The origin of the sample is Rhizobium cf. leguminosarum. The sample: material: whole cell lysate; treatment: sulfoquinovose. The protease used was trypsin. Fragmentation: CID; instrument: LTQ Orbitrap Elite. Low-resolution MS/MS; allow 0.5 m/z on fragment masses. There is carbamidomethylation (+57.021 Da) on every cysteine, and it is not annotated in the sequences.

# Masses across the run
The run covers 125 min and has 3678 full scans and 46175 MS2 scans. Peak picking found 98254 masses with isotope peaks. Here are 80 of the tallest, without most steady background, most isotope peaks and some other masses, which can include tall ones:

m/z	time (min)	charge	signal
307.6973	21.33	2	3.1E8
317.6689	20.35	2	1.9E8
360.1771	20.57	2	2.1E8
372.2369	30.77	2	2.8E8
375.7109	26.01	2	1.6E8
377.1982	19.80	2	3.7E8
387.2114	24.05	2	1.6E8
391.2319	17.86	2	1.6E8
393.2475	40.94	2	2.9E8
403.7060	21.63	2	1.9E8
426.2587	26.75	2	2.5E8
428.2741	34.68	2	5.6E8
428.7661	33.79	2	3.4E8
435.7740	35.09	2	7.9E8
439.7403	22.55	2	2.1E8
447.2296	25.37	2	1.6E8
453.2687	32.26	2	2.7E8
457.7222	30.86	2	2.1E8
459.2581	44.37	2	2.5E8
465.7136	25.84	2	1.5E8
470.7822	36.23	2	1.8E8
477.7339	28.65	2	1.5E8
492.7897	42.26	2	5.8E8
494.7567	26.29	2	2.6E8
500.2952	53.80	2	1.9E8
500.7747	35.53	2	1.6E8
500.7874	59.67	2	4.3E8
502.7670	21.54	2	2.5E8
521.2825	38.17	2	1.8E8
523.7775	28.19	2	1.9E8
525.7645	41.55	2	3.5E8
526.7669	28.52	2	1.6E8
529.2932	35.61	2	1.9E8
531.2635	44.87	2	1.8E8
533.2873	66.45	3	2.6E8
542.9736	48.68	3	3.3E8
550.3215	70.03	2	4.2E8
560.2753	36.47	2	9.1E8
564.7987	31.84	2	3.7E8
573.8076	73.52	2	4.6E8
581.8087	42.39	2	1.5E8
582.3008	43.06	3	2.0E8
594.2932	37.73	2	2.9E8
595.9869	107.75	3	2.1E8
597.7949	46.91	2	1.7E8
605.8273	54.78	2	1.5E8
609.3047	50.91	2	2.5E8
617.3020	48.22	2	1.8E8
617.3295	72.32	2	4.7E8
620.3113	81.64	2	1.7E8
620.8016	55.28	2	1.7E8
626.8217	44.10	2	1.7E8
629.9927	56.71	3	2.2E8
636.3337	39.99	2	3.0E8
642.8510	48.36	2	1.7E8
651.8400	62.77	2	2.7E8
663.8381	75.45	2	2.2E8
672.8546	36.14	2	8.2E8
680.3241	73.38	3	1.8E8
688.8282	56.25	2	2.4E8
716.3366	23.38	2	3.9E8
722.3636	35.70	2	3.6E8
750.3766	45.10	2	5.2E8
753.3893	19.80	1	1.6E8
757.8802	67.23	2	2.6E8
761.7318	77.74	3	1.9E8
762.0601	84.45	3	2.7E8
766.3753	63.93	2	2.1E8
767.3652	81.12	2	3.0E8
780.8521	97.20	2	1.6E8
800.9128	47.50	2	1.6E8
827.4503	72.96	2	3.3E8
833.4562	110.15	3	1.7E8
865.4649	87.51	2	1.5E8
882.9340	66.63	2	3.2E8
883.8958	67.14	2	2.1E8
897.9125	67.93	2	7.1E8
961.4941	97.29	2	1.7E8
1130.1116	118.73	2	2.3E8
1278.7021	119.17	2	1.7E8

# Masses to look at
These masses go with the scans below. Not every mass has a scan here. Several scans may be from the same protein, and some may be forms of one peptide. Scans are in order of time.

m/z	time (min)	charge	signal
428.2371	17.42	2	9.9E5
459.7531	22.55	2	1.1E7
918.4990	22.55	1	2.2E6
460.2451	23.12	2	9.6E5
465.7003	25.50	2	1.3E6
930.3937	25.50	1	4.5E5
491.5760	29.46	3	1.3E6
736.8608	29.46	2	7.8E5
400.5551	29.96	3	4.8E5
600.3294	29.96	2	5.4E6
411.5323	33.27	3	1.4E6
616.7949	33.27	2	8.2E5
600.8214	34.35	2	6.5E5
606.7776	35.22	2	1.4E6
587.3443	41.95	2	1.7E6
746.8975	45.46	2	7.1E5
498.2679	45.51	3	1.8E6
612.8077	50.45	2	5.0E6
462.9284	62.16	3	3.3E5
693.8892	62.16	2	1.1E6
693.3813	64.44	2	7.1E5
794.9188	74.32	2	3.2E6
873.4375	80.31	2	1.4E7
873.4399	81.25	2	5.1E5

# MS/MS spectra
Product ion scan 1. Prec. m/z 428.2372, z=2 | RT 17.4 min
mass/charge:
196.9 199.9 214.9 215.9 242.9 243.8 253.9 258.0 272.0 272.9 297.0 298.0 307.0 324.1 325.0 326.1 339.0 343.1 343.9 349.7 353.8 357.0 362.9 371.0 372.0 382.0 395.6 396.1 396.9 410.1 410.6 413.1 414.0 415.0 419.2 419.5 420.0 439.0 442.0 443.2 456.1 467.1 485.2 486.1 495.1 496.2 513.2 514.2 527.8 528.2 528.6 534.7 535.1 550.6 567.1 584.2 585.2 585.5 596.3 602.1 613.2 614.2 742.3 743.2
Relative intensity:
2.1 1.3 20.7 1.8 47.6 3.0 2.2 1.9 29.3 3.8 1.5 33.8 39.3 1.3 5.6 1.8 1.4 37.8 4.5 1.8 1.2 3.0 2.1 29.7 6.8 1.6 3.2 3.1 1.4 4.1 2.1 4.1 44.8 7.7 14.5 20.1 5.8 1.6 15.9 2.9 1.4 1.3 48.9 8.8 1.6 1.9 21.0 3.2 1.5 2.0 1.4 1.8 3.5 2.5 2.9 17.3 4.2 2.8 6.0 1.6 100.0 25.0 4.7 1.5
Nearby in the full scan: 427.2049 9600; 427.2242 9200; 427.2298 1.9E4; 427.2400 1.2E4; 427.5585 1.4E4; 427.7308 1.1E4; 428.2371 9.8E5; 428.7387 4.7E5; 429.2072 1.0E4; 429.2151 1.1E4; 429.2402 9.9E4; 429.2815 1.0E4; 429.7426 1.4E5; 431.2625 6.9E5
Explained peaks: 272.0 = y(2) +PR | 414.0 = y(4) +AA | 485.2 = y(5) +A | 613.2 = y(6) +Q | 307.0 = y(6)++ | 742.3 = y(7) +E | 242.9 = b(2) +IE | 371.0 = b(3) +Q | 442.0 = b(4) +A | 513.2 = b(5) +A | 584.2 = b(6) +A | 325.0 = y(3)-H2O | 396.1 = y(4)-H2O | 596.3 = y(6)-NH3 | 567.1 = b(6)-NH3 | 214.9 = a(2) | 343.1 = y(3) or a(3) | 419.2 = precursor-H2O++ | 372.0 = b(3) iso1 | 415.0 = y(4) iso1 | 443.2 = b(4) iso1 | 486.1 = y(5) iso1 | 514.2 = b(5) iso1 | 585.2 = b(6) iso1 | 614.2 = y(6) iso1 | 743.2 = y(7) iso1
Peptide call: IEQAAAPR
Posterior probability: 99%
Other candidates: -
Source protein: ABC transporter ATP-binding protein (HLI17_16230, A0A7Y2R5T7, Rhizobium laguerreae)

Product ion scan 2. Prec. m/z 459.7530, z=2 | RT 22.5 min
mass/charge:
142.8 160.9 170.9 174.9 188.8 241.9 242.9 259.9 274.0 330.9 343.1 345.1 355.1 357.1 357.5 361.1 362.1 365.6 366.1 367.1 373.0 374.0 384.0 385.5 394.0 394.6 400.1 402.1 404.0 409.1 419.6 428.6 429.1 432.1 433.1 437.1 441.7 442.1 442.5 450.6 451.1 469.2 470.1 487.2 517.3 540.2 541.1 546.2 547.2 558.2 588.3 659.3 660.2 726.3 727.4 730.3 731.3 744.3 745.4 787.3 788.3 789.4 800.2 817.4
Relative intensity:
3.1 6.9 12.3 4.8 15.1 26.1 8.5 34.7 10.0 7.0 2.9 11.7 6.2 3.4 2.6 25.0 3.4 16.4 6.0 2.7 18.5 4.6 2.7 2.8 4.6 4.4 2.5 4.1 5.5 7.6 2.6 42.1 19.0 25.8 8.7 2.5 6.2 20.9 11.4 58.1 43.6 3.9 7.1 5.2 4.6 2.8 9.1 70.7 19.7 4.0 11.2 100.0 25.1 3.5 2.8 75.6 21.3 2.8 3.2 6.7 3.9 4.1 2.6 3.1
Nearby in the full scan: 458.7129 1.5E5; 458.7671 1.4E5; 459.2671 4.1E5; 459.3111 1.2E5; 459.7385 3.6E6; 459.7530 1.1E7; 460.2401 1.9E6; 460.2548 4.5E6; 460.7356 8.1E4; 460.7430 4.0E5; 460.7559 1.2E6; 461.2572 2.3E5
Explained peaks: 174.9 = y(1) +R | 274.0 = y(2) +V | 361.1 = y(3) +S | 432.1 = y(4) +A | 546.2 = y(5) +N | 659.3 = y(6) +L | 730.3 = y(7) +A | 365.6 = y(7)++ | 817.4 = y(8) +S | 409.1 = y(8)++ | 188.8 = b(2) +TS | 259.9 = b(3) +A | 373.0 = b(4) +L | 487.2 = b(5) +N | 558.2 = b(6) +A | 744.3 = b(8) +SV | 343.1 = y(3)-H2O | 800.2 = y(8)-NH3 | 170.9 = b(2)-H2O | 241.9 = b(3)-H2O | 355.1 = b(4)-H2O | 469.2 = b(5)-H2O | 470.1 = b(5)-NH3 | 540.2 = b(6)-H2O | 541.1 = b(6)-NH3 | 726.3 = b(8)-H2O | 345.1 = a(4) | 450.6 = precursor-H2O++ | 362.1 = y(3) iso1 | 374.0 = b(4) iso1 | 433.1 = y(4) iso1 | 547.2 = y(5) iso1 | 660.2 = y(6) iso1 | 731.3 = y(7) iso1
Peptide call: TSALNASVR
Posterior probability: 99%
Other candidates: -
Source protein: Protein phosphotransferase ChpT (chpT, A0A2K9Z7Q5, Rhizobium leguminosarum)

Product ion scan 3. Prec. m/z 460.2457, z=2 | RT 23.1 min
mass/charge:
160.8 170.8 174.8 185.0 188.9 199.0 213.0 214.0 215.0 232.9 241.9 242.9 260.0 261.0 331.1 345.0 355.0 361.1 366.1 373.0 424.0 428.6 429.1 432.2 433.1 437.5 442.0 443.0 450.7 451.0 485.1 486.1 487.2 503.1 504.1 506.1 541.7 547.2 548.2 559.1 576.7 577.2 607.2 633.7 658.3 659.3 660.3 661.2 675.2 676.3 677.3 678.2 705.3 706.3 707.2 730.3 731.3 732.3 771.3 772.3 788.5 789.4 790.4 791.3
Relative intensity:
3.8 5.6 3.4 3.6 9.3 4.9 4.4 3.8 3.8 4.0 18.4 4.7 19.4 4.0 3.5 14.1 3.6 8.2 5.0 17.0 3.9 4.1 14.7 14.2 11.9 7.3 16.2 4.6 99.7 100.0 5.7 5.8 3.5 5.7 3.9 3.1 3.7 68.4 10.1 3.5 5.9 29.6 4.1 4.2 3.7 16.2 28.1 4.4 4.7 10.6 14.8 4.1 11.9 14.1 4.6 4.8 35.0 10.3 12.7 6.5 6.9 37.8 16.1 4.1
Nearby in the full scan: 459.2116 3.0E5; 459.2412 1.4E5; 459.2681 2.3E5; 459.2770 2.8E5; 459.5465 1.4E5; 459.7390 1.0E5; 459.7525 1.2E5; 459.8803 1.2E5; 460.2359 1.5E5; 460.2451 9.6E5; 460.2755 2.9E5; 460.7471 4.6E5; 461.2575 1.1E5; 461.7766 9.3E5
Compared with scan 2, the neutral mass is about 0.99 Da heavier. The peaks in common include scan 2's b(2), b(3), b(4), y(3), y(4) and y(7)++.
Explained peaks: 361.1 = y(3) +SVR | 432.2 = y(4) +A | 547.2 = y(5) +N(deam) | 660.3 = y(6) +L | 731.3 = y(7) +A | 366.1 = y(7)++ | 188.9 = b(2) +TS | 260.0 = b(3) +A | 373.0 = b(4) +L | 559.1 = b(6) +N(deam)A | 355.0 = b(4)-H2O | 451.0 = precursor-H2O++ | 548.2 = y(5) iso1 | 661.2 = y(6) iso1 | 732.3 = y(7) iso1
Peptide call: TSALN(deam)ASVR
Posterior probability: 95%
Other candidates: -
Source protein: Protein phosphotransferase ChpT (chpT, A0A2K9Z7Q5, Rhizobium leguminosarum)

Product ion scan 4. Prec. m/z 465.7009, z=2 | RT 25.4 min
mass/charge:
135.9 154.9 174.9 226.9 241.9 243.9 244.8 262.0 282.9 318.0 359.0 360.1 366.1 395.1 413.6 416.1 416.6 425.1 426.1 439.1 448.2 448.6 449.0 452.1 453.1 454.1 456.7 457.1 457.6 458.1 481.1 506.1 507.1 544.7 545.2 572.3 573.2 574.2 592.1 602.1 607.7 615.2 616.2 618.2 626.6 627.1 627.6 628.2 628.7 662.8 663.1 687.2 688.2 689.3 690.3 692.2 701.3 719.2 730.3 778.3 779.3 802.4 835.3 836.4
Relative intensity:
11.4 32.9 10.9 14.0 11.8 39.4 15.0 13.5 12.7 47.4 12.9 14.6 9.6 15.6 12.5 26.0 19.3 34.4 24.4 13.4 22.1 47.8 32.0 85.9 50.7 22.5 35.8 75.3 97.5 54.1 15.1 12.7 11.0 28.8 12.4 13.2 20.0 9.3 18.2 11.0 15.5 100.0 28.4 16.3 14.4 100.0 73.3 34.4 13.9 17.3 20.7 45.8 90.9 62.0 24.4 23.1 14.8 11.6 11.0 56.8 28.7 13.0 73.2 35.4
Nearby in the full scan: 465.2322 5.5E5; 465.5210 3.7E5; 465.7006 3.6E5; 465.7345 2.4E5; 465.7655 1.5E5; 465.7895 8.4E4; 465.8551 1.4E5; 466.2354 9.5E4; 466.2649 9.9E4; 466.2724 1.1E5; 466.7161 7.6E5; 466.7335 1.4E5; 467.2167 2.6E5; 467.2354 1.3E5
Explained peaks: 174.9 = y(1) +R | 262.0 = y(2) +S | 425.1 = y(3) +Y | 572.3 = y(4) +F | 687.2 = y(5) +D | 243.9 = b(2) +DQ | 359.0 = b(3) +D | 506.1 = b(4) +F | 226.9 = b(2)-NH3 | 456.7 = precursor-H2O++ | 135.9 = immonium Y
Peptide call: DQDFYSR
Posterior probability: 90%
Other candidates: -
Source protein: Aldehyde-activating protein (A4A59_17770, A0A154IIR7, Rhizobium leguminosarum)

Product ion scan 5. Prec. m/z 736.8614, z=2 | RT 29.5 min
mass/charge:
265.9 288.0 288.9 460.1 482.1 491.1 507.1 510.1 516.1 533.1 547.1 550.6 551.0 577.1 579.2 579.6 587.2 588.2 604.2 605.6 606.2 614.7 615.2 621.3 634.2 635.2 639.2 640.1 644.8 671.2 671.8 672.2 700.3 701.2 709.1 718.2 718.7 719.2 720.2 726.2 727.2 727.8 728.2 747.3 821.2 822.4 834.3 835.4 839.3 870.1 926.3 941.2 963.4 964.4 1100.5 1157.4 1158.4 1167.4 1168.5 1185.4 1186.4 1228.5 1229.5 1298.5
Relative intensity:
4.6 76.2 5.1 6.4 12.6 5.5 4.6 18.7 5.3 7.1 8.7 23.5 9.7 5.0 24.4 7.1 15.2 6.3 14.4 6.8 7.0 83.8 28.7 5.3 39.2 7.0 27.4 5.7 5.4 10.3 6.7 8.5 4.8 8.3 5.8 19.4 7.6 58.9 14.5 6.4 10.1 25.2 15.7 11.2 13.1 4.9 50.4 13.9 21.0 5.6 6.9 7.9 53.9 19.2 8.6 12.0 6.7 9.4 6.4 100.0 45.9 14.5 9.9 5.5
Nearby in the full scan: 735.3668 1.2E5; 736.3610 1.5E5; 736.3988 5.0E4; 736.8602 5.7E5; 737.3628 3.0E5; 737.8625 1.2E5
Explained peaks: 460.1 = y(4) | 547.1 = y(5) +S | 634.2 = y(6) +S | 747.3 = y(7) +I | 834.3 = y(8) +S | 963.4 = y(9) +E | 1100.5 = y(10) +H | 550.6 = y(10)++ | 1157.4 = y(11) +G | 579.2 = y(11)++ | 1228.5 = y(12) +A | 614.7 = y(12)++ | 671.2 = y(13)++ +I | 510.1 = b(5) | 639.2 = b(6) +E | 726.2 = b(7) +S | 839.3 = b(8) +I | 926.3 = b(9) +S | 507.1 = b(10)++ +S | 1185.4 = b(12) +GD | 1298.5 = b(13) +I | 605.6 = y(12)-H2O++ | 621.3 = b(6)-H2O | 821.2 = b(8)-H2O | 1167.4 = b(12)-H2O | 288.0 = a(3) or y(2) | 482.1 = a(5) or y(9)++ | 727.8 = precursor-H2O++ | 635.2 = y(6) iso1 | 640.1 = b(6) iso1 | 822.4 = b(8)-H2O iso1 | 835.4 = y(8) iso1 | 964.4 = y(9) iso1 | 1158.4 = y(11) iso1 | 1168.5 = b(12)-H2O iso1 | 1186.4 = b(12) iso1 | 1229.5 = y(12) iso1
Peptide call: MIAGHESISSGDIR
Posterior probability: 99%
Other candidates: -
Source protein: ABC transporter ATP-binding protein (HLI17_16230, A0A7Y2R5T7, Rhizobium laguerreae)

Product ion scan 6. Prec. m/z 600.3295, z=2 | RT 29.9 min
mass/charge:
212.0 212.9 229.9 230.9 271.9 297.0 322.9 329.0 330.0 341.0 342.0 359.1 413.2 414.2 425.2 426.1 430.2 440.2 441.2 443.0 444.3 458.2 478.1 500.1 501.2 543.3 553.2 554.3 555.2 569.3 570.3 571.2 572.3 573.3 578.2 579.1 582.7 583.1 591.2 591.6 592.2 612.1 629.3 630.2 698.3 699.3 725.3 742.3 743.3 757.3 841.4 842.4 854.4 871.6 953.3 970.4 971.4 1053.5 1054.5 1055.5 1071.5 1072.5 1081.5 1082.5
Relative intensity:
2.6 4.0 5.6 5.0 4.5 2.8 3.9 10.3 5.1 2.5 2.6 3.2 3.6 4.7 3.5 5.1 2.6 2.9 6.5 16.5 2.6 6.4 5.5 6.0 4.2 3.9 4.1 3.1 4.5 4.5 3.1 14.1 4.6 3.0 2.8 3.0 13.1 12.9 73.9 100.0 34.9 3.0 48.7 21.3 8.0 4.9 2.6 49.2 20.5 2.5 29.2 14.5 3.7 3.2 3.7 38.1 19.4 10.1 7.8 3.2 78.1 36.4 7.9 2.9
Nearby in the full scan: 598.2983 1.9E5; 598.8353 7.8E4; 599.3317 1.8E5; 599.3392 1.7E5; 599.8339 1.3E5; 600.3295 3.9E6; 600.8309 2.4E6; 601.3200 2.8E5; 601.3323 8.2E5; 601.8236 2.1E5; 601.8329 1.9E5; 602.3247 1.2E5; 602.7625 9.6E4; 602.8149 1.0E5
Explained peaks: 271.9 = y(2) +PR | 329.0 = y(3) +G | 443.0 = y(4) +N | 629.3 = y(5) +W | 742.3 = y(6) +I | 841.4 = y(7) +V | 970.4 = y(8) +E | 1071.5 = y(9) +T | 359.1 = b(3) +KTE | 458.2 = b(4) +V | 571.2 = b(5) +I | 757.3 = b(6) +W | 425.2 = y(4)-H2O | 426.1 = y(4)-NH3 | 612.1 = y(5)-NH3 | 725.3 = y(6)-NH3 | 1053.5 = y(9)-H2O | 212.0 = b(2)-H2O | 341.0 = b(3)-H2O | 342.0 = b(3)-NH3 | 440.2 = b(4)-H2O | 441.2 = b(4)-NH3 | 553.2 = b(5)-H2O | 854.4 = b(7)-NH3 | 430.2 = a(4) | 591.6 = precursor-H2O++ | 572.3 = b(5) iso1 | 630.2 = y(5) iso1 | 743.3 = y(6) iso1 | 842.4 = y(7) iso1 | 971.4 = y(8) iso1 | 1072.5 = y(9) iso1
Peptide call: KTEVIWNGPR
Posterior probability: 99%
Other candidates: -
Source protein: Protein phosphotransferase ChpT (chpT, A0A2K9Z7Q5, Rhizobium leguminosarum)

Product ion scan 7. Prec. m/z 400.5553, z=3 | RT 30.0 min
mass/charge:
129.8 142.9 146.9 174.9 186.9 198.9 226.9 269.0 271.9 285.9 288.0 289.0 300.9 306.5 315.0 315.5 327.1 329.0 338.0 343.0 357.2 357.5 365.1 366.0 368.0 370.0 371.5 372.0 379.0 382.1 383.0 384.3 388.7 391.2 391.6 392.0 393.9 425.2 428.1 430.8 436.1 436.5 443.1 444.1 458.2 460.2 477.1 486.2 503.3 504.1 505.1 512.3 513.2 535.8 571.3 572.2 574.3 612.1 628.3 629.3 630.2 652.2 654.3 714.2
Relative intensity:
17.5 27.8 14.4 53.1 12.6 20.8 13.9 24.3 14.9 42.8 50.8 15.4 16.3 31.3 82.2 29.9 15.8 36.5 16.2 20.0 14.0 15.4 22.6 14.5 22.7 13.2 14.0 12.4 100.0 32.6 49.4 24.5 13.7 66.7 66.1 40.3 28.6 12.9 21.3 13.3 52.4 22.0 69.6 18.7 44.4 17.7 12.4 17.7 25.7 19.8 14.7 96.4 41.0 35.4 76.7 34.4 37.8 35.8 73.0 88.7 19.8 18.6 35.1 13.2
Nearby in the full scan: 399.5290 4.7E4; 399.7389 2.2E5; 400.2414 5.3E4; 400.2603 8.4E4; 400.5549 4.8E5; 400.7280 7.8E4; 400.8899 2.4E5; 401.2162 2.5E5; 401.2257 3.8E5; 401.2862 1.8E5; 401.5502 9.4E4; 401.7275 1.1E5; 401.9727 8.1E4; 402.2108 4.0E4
Same neutral mass as scan 6, at another charge and at about the same time. The peaks in common include that scan's b(4), b(5), y(2), y(3), y(4) and y(5).
Explained peaks: 174.9 = y(1) +R | 271.9 = y(2) +P | 329.0 = y(3) +G | 443.1 = y(4) +N | 629.3 = y(5) +W | 315.0 = y(5)++ | 486.2 = y(8)++ +EVI | 458.2 = b(4) | 571.3 = b(5) +I | 285.9 = b(5)++ | 379.0 = b(6)++ +W | 436.1 = b(7)++ +N | 425.2 = y(4)-H2O | 444.1 = y(4) iso1 | 572.2 = b(5) iso1 | 630.2 = y(5) iso1
Peptide call: KTEVIWNGPR
Posterior probability: 99%
Other candidates: -
Source protein: Protein phosphotransferase ChpT (chpT, A0A2K9Z7Q5, Rhizobium leguminosarum)

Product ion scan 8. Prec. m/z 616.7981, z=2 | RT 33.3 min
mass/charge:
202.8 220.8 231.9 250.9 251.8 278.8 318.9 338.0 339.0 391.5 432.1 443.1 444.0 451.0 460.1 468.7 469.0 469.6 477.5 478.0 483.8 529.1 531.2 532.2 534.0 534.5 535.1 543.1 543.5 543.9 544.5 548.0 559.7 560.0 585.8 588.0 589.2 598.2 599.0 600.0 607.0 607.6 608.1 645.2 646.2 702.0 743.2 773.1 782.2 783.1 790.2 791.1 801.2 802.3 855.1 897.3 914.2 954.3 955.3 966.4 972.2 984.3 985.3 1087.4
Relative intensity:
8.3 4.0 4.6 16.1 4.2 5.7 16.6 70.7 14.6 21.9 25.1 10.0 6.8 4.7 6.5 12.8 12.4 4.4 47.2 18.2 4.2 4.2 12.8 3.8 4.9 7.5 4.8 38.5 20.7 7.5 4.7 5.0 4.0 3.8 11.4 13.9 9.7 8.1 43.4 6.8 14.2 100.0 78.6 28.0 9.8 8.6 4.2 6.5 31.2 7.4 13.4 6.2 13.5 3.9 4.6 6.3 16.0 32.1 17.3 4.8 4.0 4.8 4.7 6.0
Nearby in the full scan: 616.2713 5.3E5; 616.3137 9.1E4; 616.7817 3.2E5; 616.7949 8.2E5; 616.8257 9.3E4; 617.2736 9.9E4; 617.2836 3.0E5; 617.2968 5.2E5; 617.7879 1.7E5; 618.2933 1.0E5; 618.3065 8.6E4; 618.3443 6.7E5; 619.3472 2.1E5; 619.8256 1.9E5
Explained peaks: 231.9 = y(2) +GR | 318.9 = y(3) +S | 432.1 = y(4) +L | 531.2 = y(5) +V | 645.2 = y(6) +N | 782.2 = y(7) +H | 391.5 = y(7)++ | 954.3 = y(9) +GD | 477.5 = y(9)++ | 543.1 = y(10)++ +M | 278.8 = b(2) +FM | 451.0 = b(4) +GD | 588.0 = b(5) +H | 702.0 = b(6) +N | 801.2 = b(7) +V | 914.2 = b(8) +L | 468.7 = y(9)-H2O++ | 984.3 = b(9)-NH3 | 250.9 = a(2) | 607.6 = precursor-H2O++ | 532.2 = y(5) iso1 | 646.2 = y(6) iso1 | 802.3 = b(7) iso1 | 955.3 = y(9) iso1
Peptide call: FMGDHNVLSGR
Posterior probability: 90%
Other candidates: -
Source protein: ABC transporter ATP-binding protein (HLI17_16230, A0A7Y2R5T7, Rhizobium laguerreae)

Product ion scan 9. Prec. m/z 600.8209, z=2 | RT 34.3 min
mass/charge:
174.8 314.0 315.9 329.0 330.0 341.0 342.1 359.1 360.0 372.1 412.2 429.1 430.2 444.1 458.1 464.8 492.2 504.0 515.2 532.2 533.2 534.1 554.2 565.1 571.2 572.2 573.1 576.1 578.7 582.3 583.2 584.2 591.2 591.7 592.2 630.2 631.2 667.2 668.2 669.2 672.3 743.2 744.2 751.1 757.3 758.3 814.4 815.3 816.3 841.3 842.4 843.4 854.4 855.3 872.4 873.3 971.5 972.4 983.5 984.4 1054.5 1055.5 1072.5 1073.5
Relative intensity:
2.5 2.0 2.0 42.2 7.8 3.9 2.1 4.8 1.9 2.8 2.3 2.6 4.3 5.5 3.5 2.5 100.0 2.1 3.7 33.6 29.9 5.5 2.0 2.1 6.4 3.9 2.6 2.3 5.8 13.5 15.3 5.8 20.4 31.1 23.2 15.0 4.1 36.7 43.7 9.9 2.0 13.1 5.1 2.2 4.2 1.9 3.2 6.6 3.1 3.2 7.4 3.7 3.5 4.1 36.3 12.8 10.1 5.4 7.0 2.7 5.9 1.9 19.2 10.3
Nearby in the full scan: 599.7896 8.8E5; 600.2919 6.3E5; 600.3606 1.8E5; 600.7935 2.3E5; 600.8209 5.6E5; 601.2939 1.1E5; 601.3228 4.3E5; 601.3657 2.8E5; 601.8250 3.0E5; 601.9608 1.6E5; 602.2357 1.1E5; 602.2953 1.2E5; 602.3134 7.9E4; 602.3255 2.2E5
Against scan 6, this peptide measures about 0.98 Da heavier. Recurring here: that scan's b(3), b(4), b(5), b(6) and y(3).
Explained peaks: 329.0 = y(3) +GPR | 444.1 = y(4) +N(deam) | 630.2 = y(5) +W | 743.2 = y(6) +I | 372.1 = y(6)++ | 842.4 = y(7) +V | 971.5 = y(8) +E | 1072.5 = y(9) +T | 359.1 = b(3) +KTE | 458.1 = b(4) +V | 571.2 = b(5) +I | 757.3 = b(6) +W | 872.4 = b(7) +N(deam) | 1054.5 = y(9)-H2O | 341.0 = b(3)-H2O | 554.2 = b(5)-NH3 | 854.4 = b(7)-H2O | 855.3 = b(7)-NH3 | 430.2 = a(4) | 591.7 = precursor-H2O++ | 631.2 = y(5) iso1 | 744.2 = y(6) iso1 | 758.3 = b(6) iso1 | 843.4 = y(7) iso1 | 873.3 = b(7) iso1 | 972.4 = y(8) iso1 | 1073.5 = y(9) iso1
Peptide call: KTEVIWN(deam)GPR
Posterior probability: 99%
Other candidates: -
Source protein: Protein phosphotransferase ChpT (chpT, A0A2K9Z7Q5, Rhizobium leguminosarum)

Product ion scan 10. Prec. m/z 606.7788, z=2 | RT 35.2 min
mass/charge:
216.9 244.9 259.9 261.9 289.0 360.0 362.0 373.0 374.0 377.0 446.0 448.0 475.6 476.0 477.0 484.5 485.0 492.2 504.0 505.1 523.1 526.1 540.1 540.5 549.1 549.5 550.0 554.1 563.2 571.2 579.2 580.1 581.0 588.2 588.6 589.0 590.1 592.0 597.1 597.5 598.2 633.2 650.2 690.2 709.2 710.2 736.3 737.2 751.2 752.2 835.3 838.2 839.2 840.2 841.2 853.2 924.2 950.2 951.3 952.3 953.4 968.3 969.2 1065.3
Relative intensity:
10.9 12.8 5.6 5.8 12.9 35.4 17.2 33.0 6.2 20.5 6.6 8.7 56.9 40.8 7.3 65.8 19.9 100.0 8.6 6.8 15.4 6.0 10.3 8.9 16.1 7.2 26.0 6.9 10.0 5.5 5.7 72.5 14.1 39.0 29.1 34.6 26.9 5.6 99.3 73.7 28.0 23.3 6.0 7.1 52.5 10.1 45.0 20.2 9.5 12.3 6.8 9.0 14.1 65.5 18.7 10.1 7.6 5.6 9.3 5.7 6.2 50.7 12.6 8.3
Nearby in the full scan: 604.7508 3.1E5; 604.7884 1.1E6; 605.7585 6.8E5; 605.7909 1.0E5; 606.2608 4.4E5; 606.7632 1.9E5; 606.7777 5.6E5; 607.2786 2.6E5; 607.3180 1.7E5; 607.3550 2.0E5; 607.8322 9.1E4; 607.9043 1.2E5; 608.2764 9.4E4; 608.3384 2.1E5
Explained peaks: 289.0 = y(2) +NR | 360.0 = y(3) +A | 523.1 = y(4) +Y | 580.1 = y(5) +G | 709.2 = y(6) +E | 840.2 = y(7) +M | 968.3 = y(8) +Q | 484.5 = y(8)++ | 550.0 = y(9)++ +M | 244.9 = b(2) +LM | 373.0 = b(3) +Q | 504.0 = b(4) +M | 633.2 = b(5) +E | 690.2 = b(6) +G | 853.2 = b(7) +Y | 924.2 = b(8) +A | 950.2 = y(8)-H2O | 951.3 = y(8)-NH3 | 835.3 = b(7)-H2O | 216.9 = a(2) | 597.5 = precursor-H2O++ | 374.0 = b(3) iso1 | 581.0 = y(5) iso1 | 710.2 = y(6) iso1 | 841.2 = y(7) iso1 | 952.3 = y(8)-NH3 iso1 | 969.2 = y(8) iso1
Peptide call: LMQMEGYANR
Posterior probability: 99%
Other candidates: -
Source protein: ABC transporter ATP-binding protein (HLI17_16230, A0A7Y2R5T7, Rhizobium laguerreae)

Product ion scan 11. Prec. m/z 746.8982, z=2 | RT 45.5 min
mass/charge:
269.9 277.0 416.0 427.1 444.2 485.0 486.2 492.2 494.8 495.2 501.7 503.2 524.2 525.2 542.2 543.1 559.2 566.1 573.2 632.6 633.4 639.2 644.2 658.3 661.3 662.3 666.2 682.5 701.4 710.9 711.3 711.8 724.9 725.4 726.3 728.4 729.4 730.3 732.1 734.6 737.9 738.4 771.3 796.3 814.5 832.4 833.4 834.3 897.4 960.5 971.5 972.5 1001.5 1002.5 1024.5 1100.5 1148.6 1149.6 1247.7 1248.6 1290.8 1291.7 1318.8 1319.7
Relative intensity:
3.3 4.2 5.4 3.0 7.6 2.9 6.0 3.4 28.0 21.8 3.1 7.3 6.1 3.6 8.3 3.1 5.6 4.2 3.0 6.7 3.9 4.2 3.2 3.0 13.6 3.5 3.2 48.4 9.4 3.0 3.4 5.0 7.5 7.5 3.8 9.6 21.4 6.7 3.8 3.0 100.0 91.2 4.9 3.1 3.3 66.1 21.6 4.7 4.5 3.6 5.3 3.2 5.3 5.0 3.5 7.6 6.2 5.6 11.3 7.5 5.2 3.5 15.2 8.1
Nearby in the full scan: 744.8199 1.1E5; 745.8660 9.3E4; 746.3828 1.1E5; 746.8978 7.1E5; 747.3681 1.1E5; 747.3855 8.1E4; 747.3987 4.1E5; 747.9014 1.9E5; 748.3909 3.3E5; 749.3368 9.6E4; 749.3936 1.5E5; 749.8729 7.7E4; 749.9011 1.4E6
Explained peaks: 492.2 = y(4) | 832.4 = y(8) | 494.8 = y(9)++ +R | 682.5 = y(12)++ +VFE | 661.3 = b(5) | 1001.5 = b(9) | 1148.6 = b(10) +F | 1318.8 = b(12) +VA | 814.5 = y(8)-H2O | 971.5 = y(9)-NH3 | 1100.5 = y(10)-NH3 | 644.2 = b(5)-NH3 | 1247.7 = b(11) or y(11)-NH3 | 737.9 = precursor-H2O++ | 662.3 = b(5) iso1 | 833.4 = y(8) iso1 | 972.5 = y(9)-NH3 iso1 | 1149.6 = b(10) iso1 | 1319.7 = b(12) iso1
Peptide call: EVFERPATAFVAR
Posterior probability: 99%
Other candidates: -
Source protein: ABC transporter ATP-binding protein (HLI17_16230, A0A7Y2R5T7, Rhizobium laguerreae)

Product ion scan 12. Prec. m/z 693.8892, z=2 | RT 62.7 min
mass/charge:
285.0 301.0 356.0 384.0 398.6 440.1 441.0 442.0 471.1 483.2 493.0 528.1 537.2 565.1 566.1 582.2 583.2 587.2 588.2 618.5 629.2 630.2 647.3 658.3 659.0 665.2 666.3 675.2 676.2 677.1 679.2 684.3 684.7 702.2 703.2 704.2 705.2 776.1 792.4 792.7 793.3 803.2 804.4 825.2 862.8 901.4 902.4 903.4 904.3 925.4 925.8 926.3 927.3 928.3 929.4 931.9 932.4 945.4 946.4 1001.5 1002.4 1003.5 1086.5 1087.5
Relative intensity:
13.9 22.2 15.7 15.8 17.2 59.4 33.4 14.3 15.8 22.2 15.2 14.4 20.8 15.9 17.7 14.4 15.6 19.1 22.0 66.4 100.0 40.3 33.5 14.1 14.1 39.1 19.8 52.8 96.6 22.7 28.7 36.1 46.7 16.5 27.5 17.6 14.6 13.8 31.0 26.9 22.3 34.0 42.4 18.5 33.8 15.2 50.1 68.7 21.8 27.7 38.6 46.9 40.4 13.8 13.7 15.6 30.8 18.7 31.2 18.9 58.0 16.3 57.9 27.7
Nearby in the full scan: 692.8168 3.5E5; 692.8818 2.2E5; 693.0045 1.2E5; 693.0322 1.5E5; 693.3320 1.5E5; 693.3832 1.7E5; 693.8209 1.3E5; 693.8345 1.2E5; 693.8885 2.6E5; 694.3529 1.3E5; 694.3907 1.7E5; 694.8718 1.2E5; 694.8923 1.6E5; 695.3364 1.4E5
Explained peaks: 440.1 = y(4) | 587.2 = y(5) +F | 702.2 = y(6) +D | 803.2 = y(7) +T | 902.4 = y(8) +V | 1001.5 = y(9) +V | 285.0 = b(3) +LGN | 384.0 = b(4) +V | 483.2 = b(5) +V | 582.2 = b(6) +V | 945.4 = b(9) +TDF | 356.0 = a(4)
Peptide call: LGNVVVTDFPPAR selected as M+2
Posterior probability: 90%
Other candidates: -
Source protein: ABC transporter ATP-binding protein (HLI17_16230, A0A7Y2R5T7, Rhizobium laguerreae)

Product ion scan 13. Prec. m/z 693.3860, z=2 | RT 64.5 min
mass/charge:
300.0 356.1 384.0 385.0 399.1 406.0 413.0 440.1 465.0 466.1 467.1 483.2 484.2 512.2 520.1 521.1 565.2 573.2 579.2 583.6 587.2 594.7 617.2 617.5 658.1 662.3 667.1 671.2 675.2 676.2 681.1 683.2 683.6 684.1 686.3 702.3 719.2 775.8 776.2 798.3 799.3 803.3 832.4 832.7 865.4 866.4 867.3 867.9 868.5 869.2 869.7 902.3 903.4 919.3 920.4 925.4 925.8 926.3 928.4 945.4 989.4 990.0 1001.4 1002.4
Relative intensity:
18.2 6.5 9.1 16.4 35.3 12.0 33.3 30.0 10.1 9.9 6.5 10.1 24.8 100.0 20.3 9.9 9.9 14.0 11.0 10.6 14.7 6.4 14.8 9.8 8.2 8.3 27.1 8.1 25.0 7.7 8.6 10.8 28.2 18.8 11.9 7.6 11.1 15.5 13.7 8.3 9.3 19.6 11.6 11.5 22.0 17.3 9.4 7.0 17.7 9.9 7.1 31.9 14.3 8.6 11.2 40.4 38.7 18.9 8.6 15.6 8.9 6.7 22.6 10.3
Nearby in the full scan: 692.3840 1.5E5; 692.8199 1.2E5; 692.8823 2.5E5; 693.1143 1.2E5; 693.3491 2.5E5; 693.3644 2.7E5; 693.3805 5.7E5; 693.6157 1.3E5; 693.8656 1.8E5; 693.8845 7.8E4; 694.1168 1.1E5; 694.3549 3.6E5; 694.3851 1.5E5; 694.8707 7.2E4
Explained peaks: 440.1 = y(4) | 587.2 = y(5) +F | 702.3 = y(6) +D | 803.3 = y(7) +T | 902.3 = y(8) +V | 1001.4 = y(9) +V | 384.0 = b(4) | 483.2 = b(5) +V | 798.3 = b(8) +VTD | 945.4 = b(9) +F | 565.2 = b(6)-NH3 | 928.4 = b(9)-NH3 | 356.1 = a(4) | 903.4 = y(8) iso1 | 1002.4 = y(9) iso1
Peptide call: LGNVVVTDFPPAR selected as M+1
Posterior probability: 99%
Other candidates: -
Source protein: ABC transporter ATP-binding protein (HLI17_16230, A0A7Y2R5T7, Rhizobium laguerreae)

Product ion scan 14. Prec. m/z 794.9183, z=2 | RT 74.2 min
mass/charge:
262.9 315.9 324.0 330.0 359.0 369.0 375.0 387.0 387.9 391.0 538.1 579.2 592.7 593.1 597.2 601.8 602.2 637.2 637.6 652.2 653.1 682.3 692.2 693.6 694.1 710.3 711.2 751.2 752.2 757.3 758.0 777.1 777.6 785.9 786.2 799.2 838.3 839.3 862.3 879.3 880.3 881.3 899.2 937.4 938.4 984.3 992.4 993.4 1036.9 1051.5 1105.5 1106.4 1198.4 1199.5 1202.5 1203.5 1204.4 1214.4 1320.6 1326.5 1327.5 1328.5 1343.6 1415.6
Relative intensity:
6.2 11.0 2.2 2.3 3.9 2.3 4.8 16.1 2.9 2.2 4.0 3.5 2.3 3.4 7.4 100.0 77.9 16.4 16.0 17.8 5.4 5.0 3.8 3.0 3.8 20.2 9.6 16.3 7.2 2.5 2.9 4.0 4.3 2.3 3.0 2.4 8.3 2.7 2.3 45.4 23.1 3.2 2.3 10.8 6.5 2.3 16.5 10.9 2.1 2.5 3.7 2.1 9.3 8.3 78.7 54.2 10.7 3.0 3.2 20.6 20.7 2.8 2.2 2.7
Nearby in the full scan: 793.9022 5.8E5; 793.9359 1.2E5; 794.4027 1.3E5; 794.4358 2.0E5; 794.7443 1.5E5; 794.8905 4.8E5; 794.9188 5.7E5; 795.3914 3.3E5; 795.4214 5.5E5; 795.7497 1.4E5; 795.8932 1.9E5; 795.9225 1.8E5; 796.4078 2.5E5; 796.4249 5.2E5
Explained peaks: 375.0 = y(3) +EAR | 538.1 = y(4) +Y | 652.2 = y(5) +N | 751.2 = y(6) +V | 879.3 = y(7) +Q | 992.4 = y(8) +I | 1105.5 = y(9) +L | 1202.5 = y(10) +P | 601.8 = y(10)++ | 637.2 = y(11)++ +A | 315.9 = b(3) +SDL | 387.0 = b(4) +A | 597.2 = b(6) +PL | 710.3 = b(7) +I | 838.3 = b(8) +Q | 937.4 = b(9) +V | 1051.5 = b(10) +N | 1214.4 = b(11) +Y | 1343.6 = b(12) +E | 862.3 = y(7)-NH3 | 369.0 = b(4)-H2O | 579.2 = b(6)-H2O | 692.2 = b(7)-H2O | 1326.5 = b(12)-NH3 | 359.0 = a(4) | 682.3 = a(7) | 785.9 = precursor-H2O++ | 387.9 = b(4) iso1 | 653.1 = y(5) iso1 | 711.2 = b(7) iso1 | 752.2 = y(6) iso1 | 839.3 = b(8) iso1 | 880.3 = y(7) iso1 | 938.4 = b(9) iso1 | 993.4 = y(8) iso1 | 1106.4 = y(9) iso1 | 1203.5 = y(10) iso1 | 1327.5 = b(12)-NH3 iso1
Peptide call: SDLAPLIQVNYEAR
Posterior probability: 99%
Other candidates: -
Source protein: Aldehyde-activating protein (A4A59_17770, A0A154IIR7, Rhizobium leguminosarum)

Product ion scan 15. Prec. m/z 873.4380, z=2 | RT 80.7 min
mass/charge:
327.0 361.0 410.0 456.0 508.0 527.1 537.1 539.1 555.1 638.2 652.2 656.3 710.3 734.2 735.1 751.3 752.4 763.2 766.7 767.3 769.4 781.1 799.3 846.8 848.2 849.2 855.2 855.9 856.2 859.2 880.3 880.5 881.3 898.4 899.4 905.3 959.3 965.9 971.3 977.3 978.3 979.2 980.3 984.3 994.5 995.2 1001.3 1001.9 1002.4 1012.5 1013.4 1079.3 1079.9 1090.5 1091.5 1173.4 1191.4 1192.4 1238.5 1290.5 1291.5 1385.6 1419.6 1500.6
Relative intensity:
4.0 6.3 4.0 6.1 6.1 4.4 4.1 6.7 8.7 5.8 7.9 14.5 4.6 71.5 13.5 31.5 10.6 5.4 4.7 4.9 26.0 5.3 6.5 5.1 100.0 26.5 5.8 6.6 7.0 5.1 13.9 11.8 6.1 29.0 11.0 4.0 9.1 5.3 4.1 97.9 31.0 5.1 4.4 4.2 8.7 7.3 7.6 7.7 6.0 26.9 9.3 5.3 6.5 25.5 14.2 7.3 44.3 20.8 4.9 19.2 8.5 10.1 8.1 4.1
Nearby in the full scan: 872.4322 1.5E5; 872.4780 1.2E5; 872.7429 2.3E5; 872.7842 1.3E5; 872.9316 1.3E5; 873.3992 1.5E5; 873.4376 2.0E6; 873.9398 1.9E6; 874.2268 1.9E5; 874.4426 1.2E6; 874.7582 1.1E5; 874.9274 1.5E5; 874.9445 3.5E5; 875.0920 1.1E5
Explained peaks: 361.0 = y(3) +DAR | 508.0 = y(4) +F | 734.2 = y(6) +PE | 848.2 = y(7) +N | 977.3 = y(8) +E | 1090.5 = y(9) +L | 1191.4 = y(10) +T | 1290.5 = y(11) +V | 1419.6 = y(12) +E | 710.3 = y(12)++ | 766.7 = y(13)++ +L | 327.0 = b(4) | 456.0 = b(5) +E | 555.1 = b(6) +V | 656.3 = b(7) +T | 769.4 = b(8) +L | 898.4 = b(9) +E | 1012.5 = b(10) +N | 1238.5 = b(12) +PE | 1385.6 = b(13) +F | 1500.6 = b(14) +D | 959.3 = y(8)-H2O | 1173.4 = y(10)-H2O | 638.2 = b(7)-H2O | 751.3 = b(8)-H2O | 880.3 = b(9)-H2O | 994.5 = b(10)-H2O | 527.1 = a(6) | 735.1 = y(6) iso1 | 752.4 = b(8)-H2O iso1 | 849.2 = y(7) iso1 | 899.4 = b(9) iso1 | 978.3 = y(8) iso1 | 1013.4 = b(10) iso1 | 1192.4 = y(10) iso1 | 1291.5 = y(11) iso1
Peptide call: GGVLEVTLENPEFDAR
Posterior probability: 99%
Other candidates: -
Source protein: Protein phosphotransferase ChpT (chpT, A0A2K9Z7Q5, Rhizobium leguminosarum)

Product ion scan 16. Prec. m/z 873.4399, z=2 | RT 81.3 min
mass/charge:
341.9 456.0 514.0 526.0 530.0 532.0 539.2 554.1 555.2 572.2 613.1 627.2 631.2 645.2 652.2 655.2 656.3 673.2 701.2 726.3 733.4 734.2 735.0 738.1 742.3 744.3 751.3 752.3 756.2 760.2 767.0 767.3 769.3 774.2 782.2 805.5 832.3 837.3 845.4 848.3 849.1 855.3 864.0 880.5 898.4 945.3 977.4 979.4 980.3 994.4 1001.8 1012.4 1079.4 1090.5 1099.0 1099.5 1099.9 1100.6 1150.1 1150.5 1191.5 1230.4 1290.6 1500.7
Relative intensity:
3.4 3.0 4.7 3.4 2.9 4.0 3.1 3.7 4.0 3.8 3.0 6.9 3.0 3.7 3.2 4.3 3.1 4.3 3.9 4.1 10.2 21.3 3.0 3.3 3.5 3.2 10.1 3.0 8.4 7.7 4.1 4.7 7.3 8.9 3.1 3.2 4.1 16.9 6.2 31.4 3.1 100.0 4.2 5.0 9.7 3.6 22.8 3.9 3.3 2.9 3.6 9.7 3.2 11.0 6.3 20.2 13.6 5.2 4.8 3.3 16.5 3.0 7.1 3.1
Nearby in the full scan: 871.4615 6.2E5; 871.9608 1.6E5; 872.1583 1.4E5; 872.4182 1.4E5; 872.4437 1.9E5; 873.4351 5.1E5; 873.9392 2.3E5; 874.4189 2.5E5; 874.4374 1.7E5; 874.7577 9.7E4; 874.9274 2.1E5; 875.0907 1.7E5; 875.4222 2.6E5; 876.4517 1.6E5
The same precursor as scan 15. Shared peaks include that scan's b(14), y(6), y(7), y(8), y(9), y(10), y(11) and y(13)++.
Explained peaks: 734.2 = y(6) | 848.3 = y(7) +N | 977.4 = y(8) +E | 1090.5 = y(9) +L | 1191.5 = y(10) +T | 1290.6 = y(11) +V | 767.0 = y(13)++ +LE | 555.2 = b(6) | 656.3 = b(7) +T | 769.3 = b(8) +L | 898.4 = b(9) +E | 1012.4 = b(10) +N | 1500.7 = b(14) | 751.3 = b(8)-H2O | 880.5 = b(9)-H2O | 994.4 = b(10)-H2O | 752.3 = b(8)-H2O iso1 | 849.1 = y(7) iso1
Peptide call: GGVLEVTLENPEFDAR
Posterior probability: 99%
Other candidates: -
Source protein: Protein phosphotransferase ChpT (chpT, A0A2K9Z7Q5, Rhizobium leguminosarum)

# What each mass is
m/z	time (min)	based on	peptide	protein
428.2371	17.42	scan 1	IEQAAAPR	ABC transporter ATP-binding protein (A0A7Y2R5T7)
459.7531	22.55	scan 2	TSALNASVR	chpT
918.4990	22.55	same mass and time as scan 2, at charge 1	TSALNASVR	chpT
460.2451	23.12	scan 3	TSALN(deam)ASVR	chpT
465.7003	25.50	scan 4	DQDFYSR	Aldehyde-activating protein (A0A154IIR7)
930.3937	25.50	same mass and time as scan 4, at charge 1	DQDFYSR	Aldehyde-activating protein (A0A154IIR7)
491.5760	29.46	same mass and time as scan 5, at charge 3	MIAGHESISSGDIR	ABC transporter ATP-binding protein (A0A7Y2R5T7)
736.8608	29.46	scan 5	MIAGHESISSGDIR	ABC transporter ATP-binding protein (A0A7Y2R5T7)
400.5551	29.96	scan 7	KTEVIWNGPR	chpT
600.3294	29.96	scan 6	KTEVIWNGPR	chpT
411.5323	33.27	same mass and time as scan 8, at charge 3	FMGDHNVLSGR	ABC transporter ATP-binding protein (A0A7Y2R5T7)
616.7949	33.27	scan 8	FMGDHNVLSGR	ABC transporter ATP-binding protein (A0A7Y2R5T7)
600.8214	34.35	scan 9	KTEVIWN(deam)GPR	chpT
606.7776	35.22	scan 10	LMQMEGYANR	ABC transporter ATP-binding protein (A0A7Y2R5T7)
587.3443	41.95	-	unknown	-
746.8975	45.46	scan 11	EVFERPATAFVAR	ABC transporter ATP-binding protein (A0A7Y2R5T7)
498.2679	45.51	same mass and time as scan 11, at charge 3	EVFERPATAFVAR	ABC transporter ATP-binding protein (A0A7Y2R5T7)
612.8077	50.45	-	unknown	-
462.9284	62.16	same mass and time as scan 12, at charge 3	LGNVVVTDFPPAR selected as M+2	ABC transporter ATP-binding protein (A0A7Y2R5T7)
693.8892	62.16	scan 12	LGNVVVTDFPPAR selected as M+2	ABC transporter ATP-binding protein (A0A7Y2R5T7)
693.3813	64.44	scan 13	LGNVVVTDFPPAR selected as M+1	ABC transporter ATP-binding protein (A0A7Y2R5T7)
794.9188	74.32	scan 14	SDLAPLIQVNYEAR	Aldehyde-activating protein (A0A154IIR7)
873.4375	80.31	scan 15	GGVLEVTLENPEFDAR	chpT
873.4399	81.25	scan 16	GGVLEVTLENPEFDAR	chpT

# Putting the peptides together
- Scans 1, 5, 8, 10, 11, 12 and 13: 6 peptides of ABC transporter ATP-binding protein (HLI17_16230, A0A7Y2R5T7, Rhizobium laguerreae). These scans cover residues 51-77, 123-132 and 215-246 of its 362 residues.
- Scans 2, 3, 6, 7, 9, 15 and 16: 3 peptides of Protein phosphotransferase ChpT (chpT, A0A2K9Z7Q5, Rhizobium leguminosarum). These scans cover residues 55-63, 99-108 and 133-148 of its 215 residues.
- Scans 4 and 14: 2 peptides of Aldehyde-activating protein (A4A59_17770, A0A154IIR7, Rhizobium leguminosarum). These scans cover residues 100-113 and 128-134 of its 158 residues.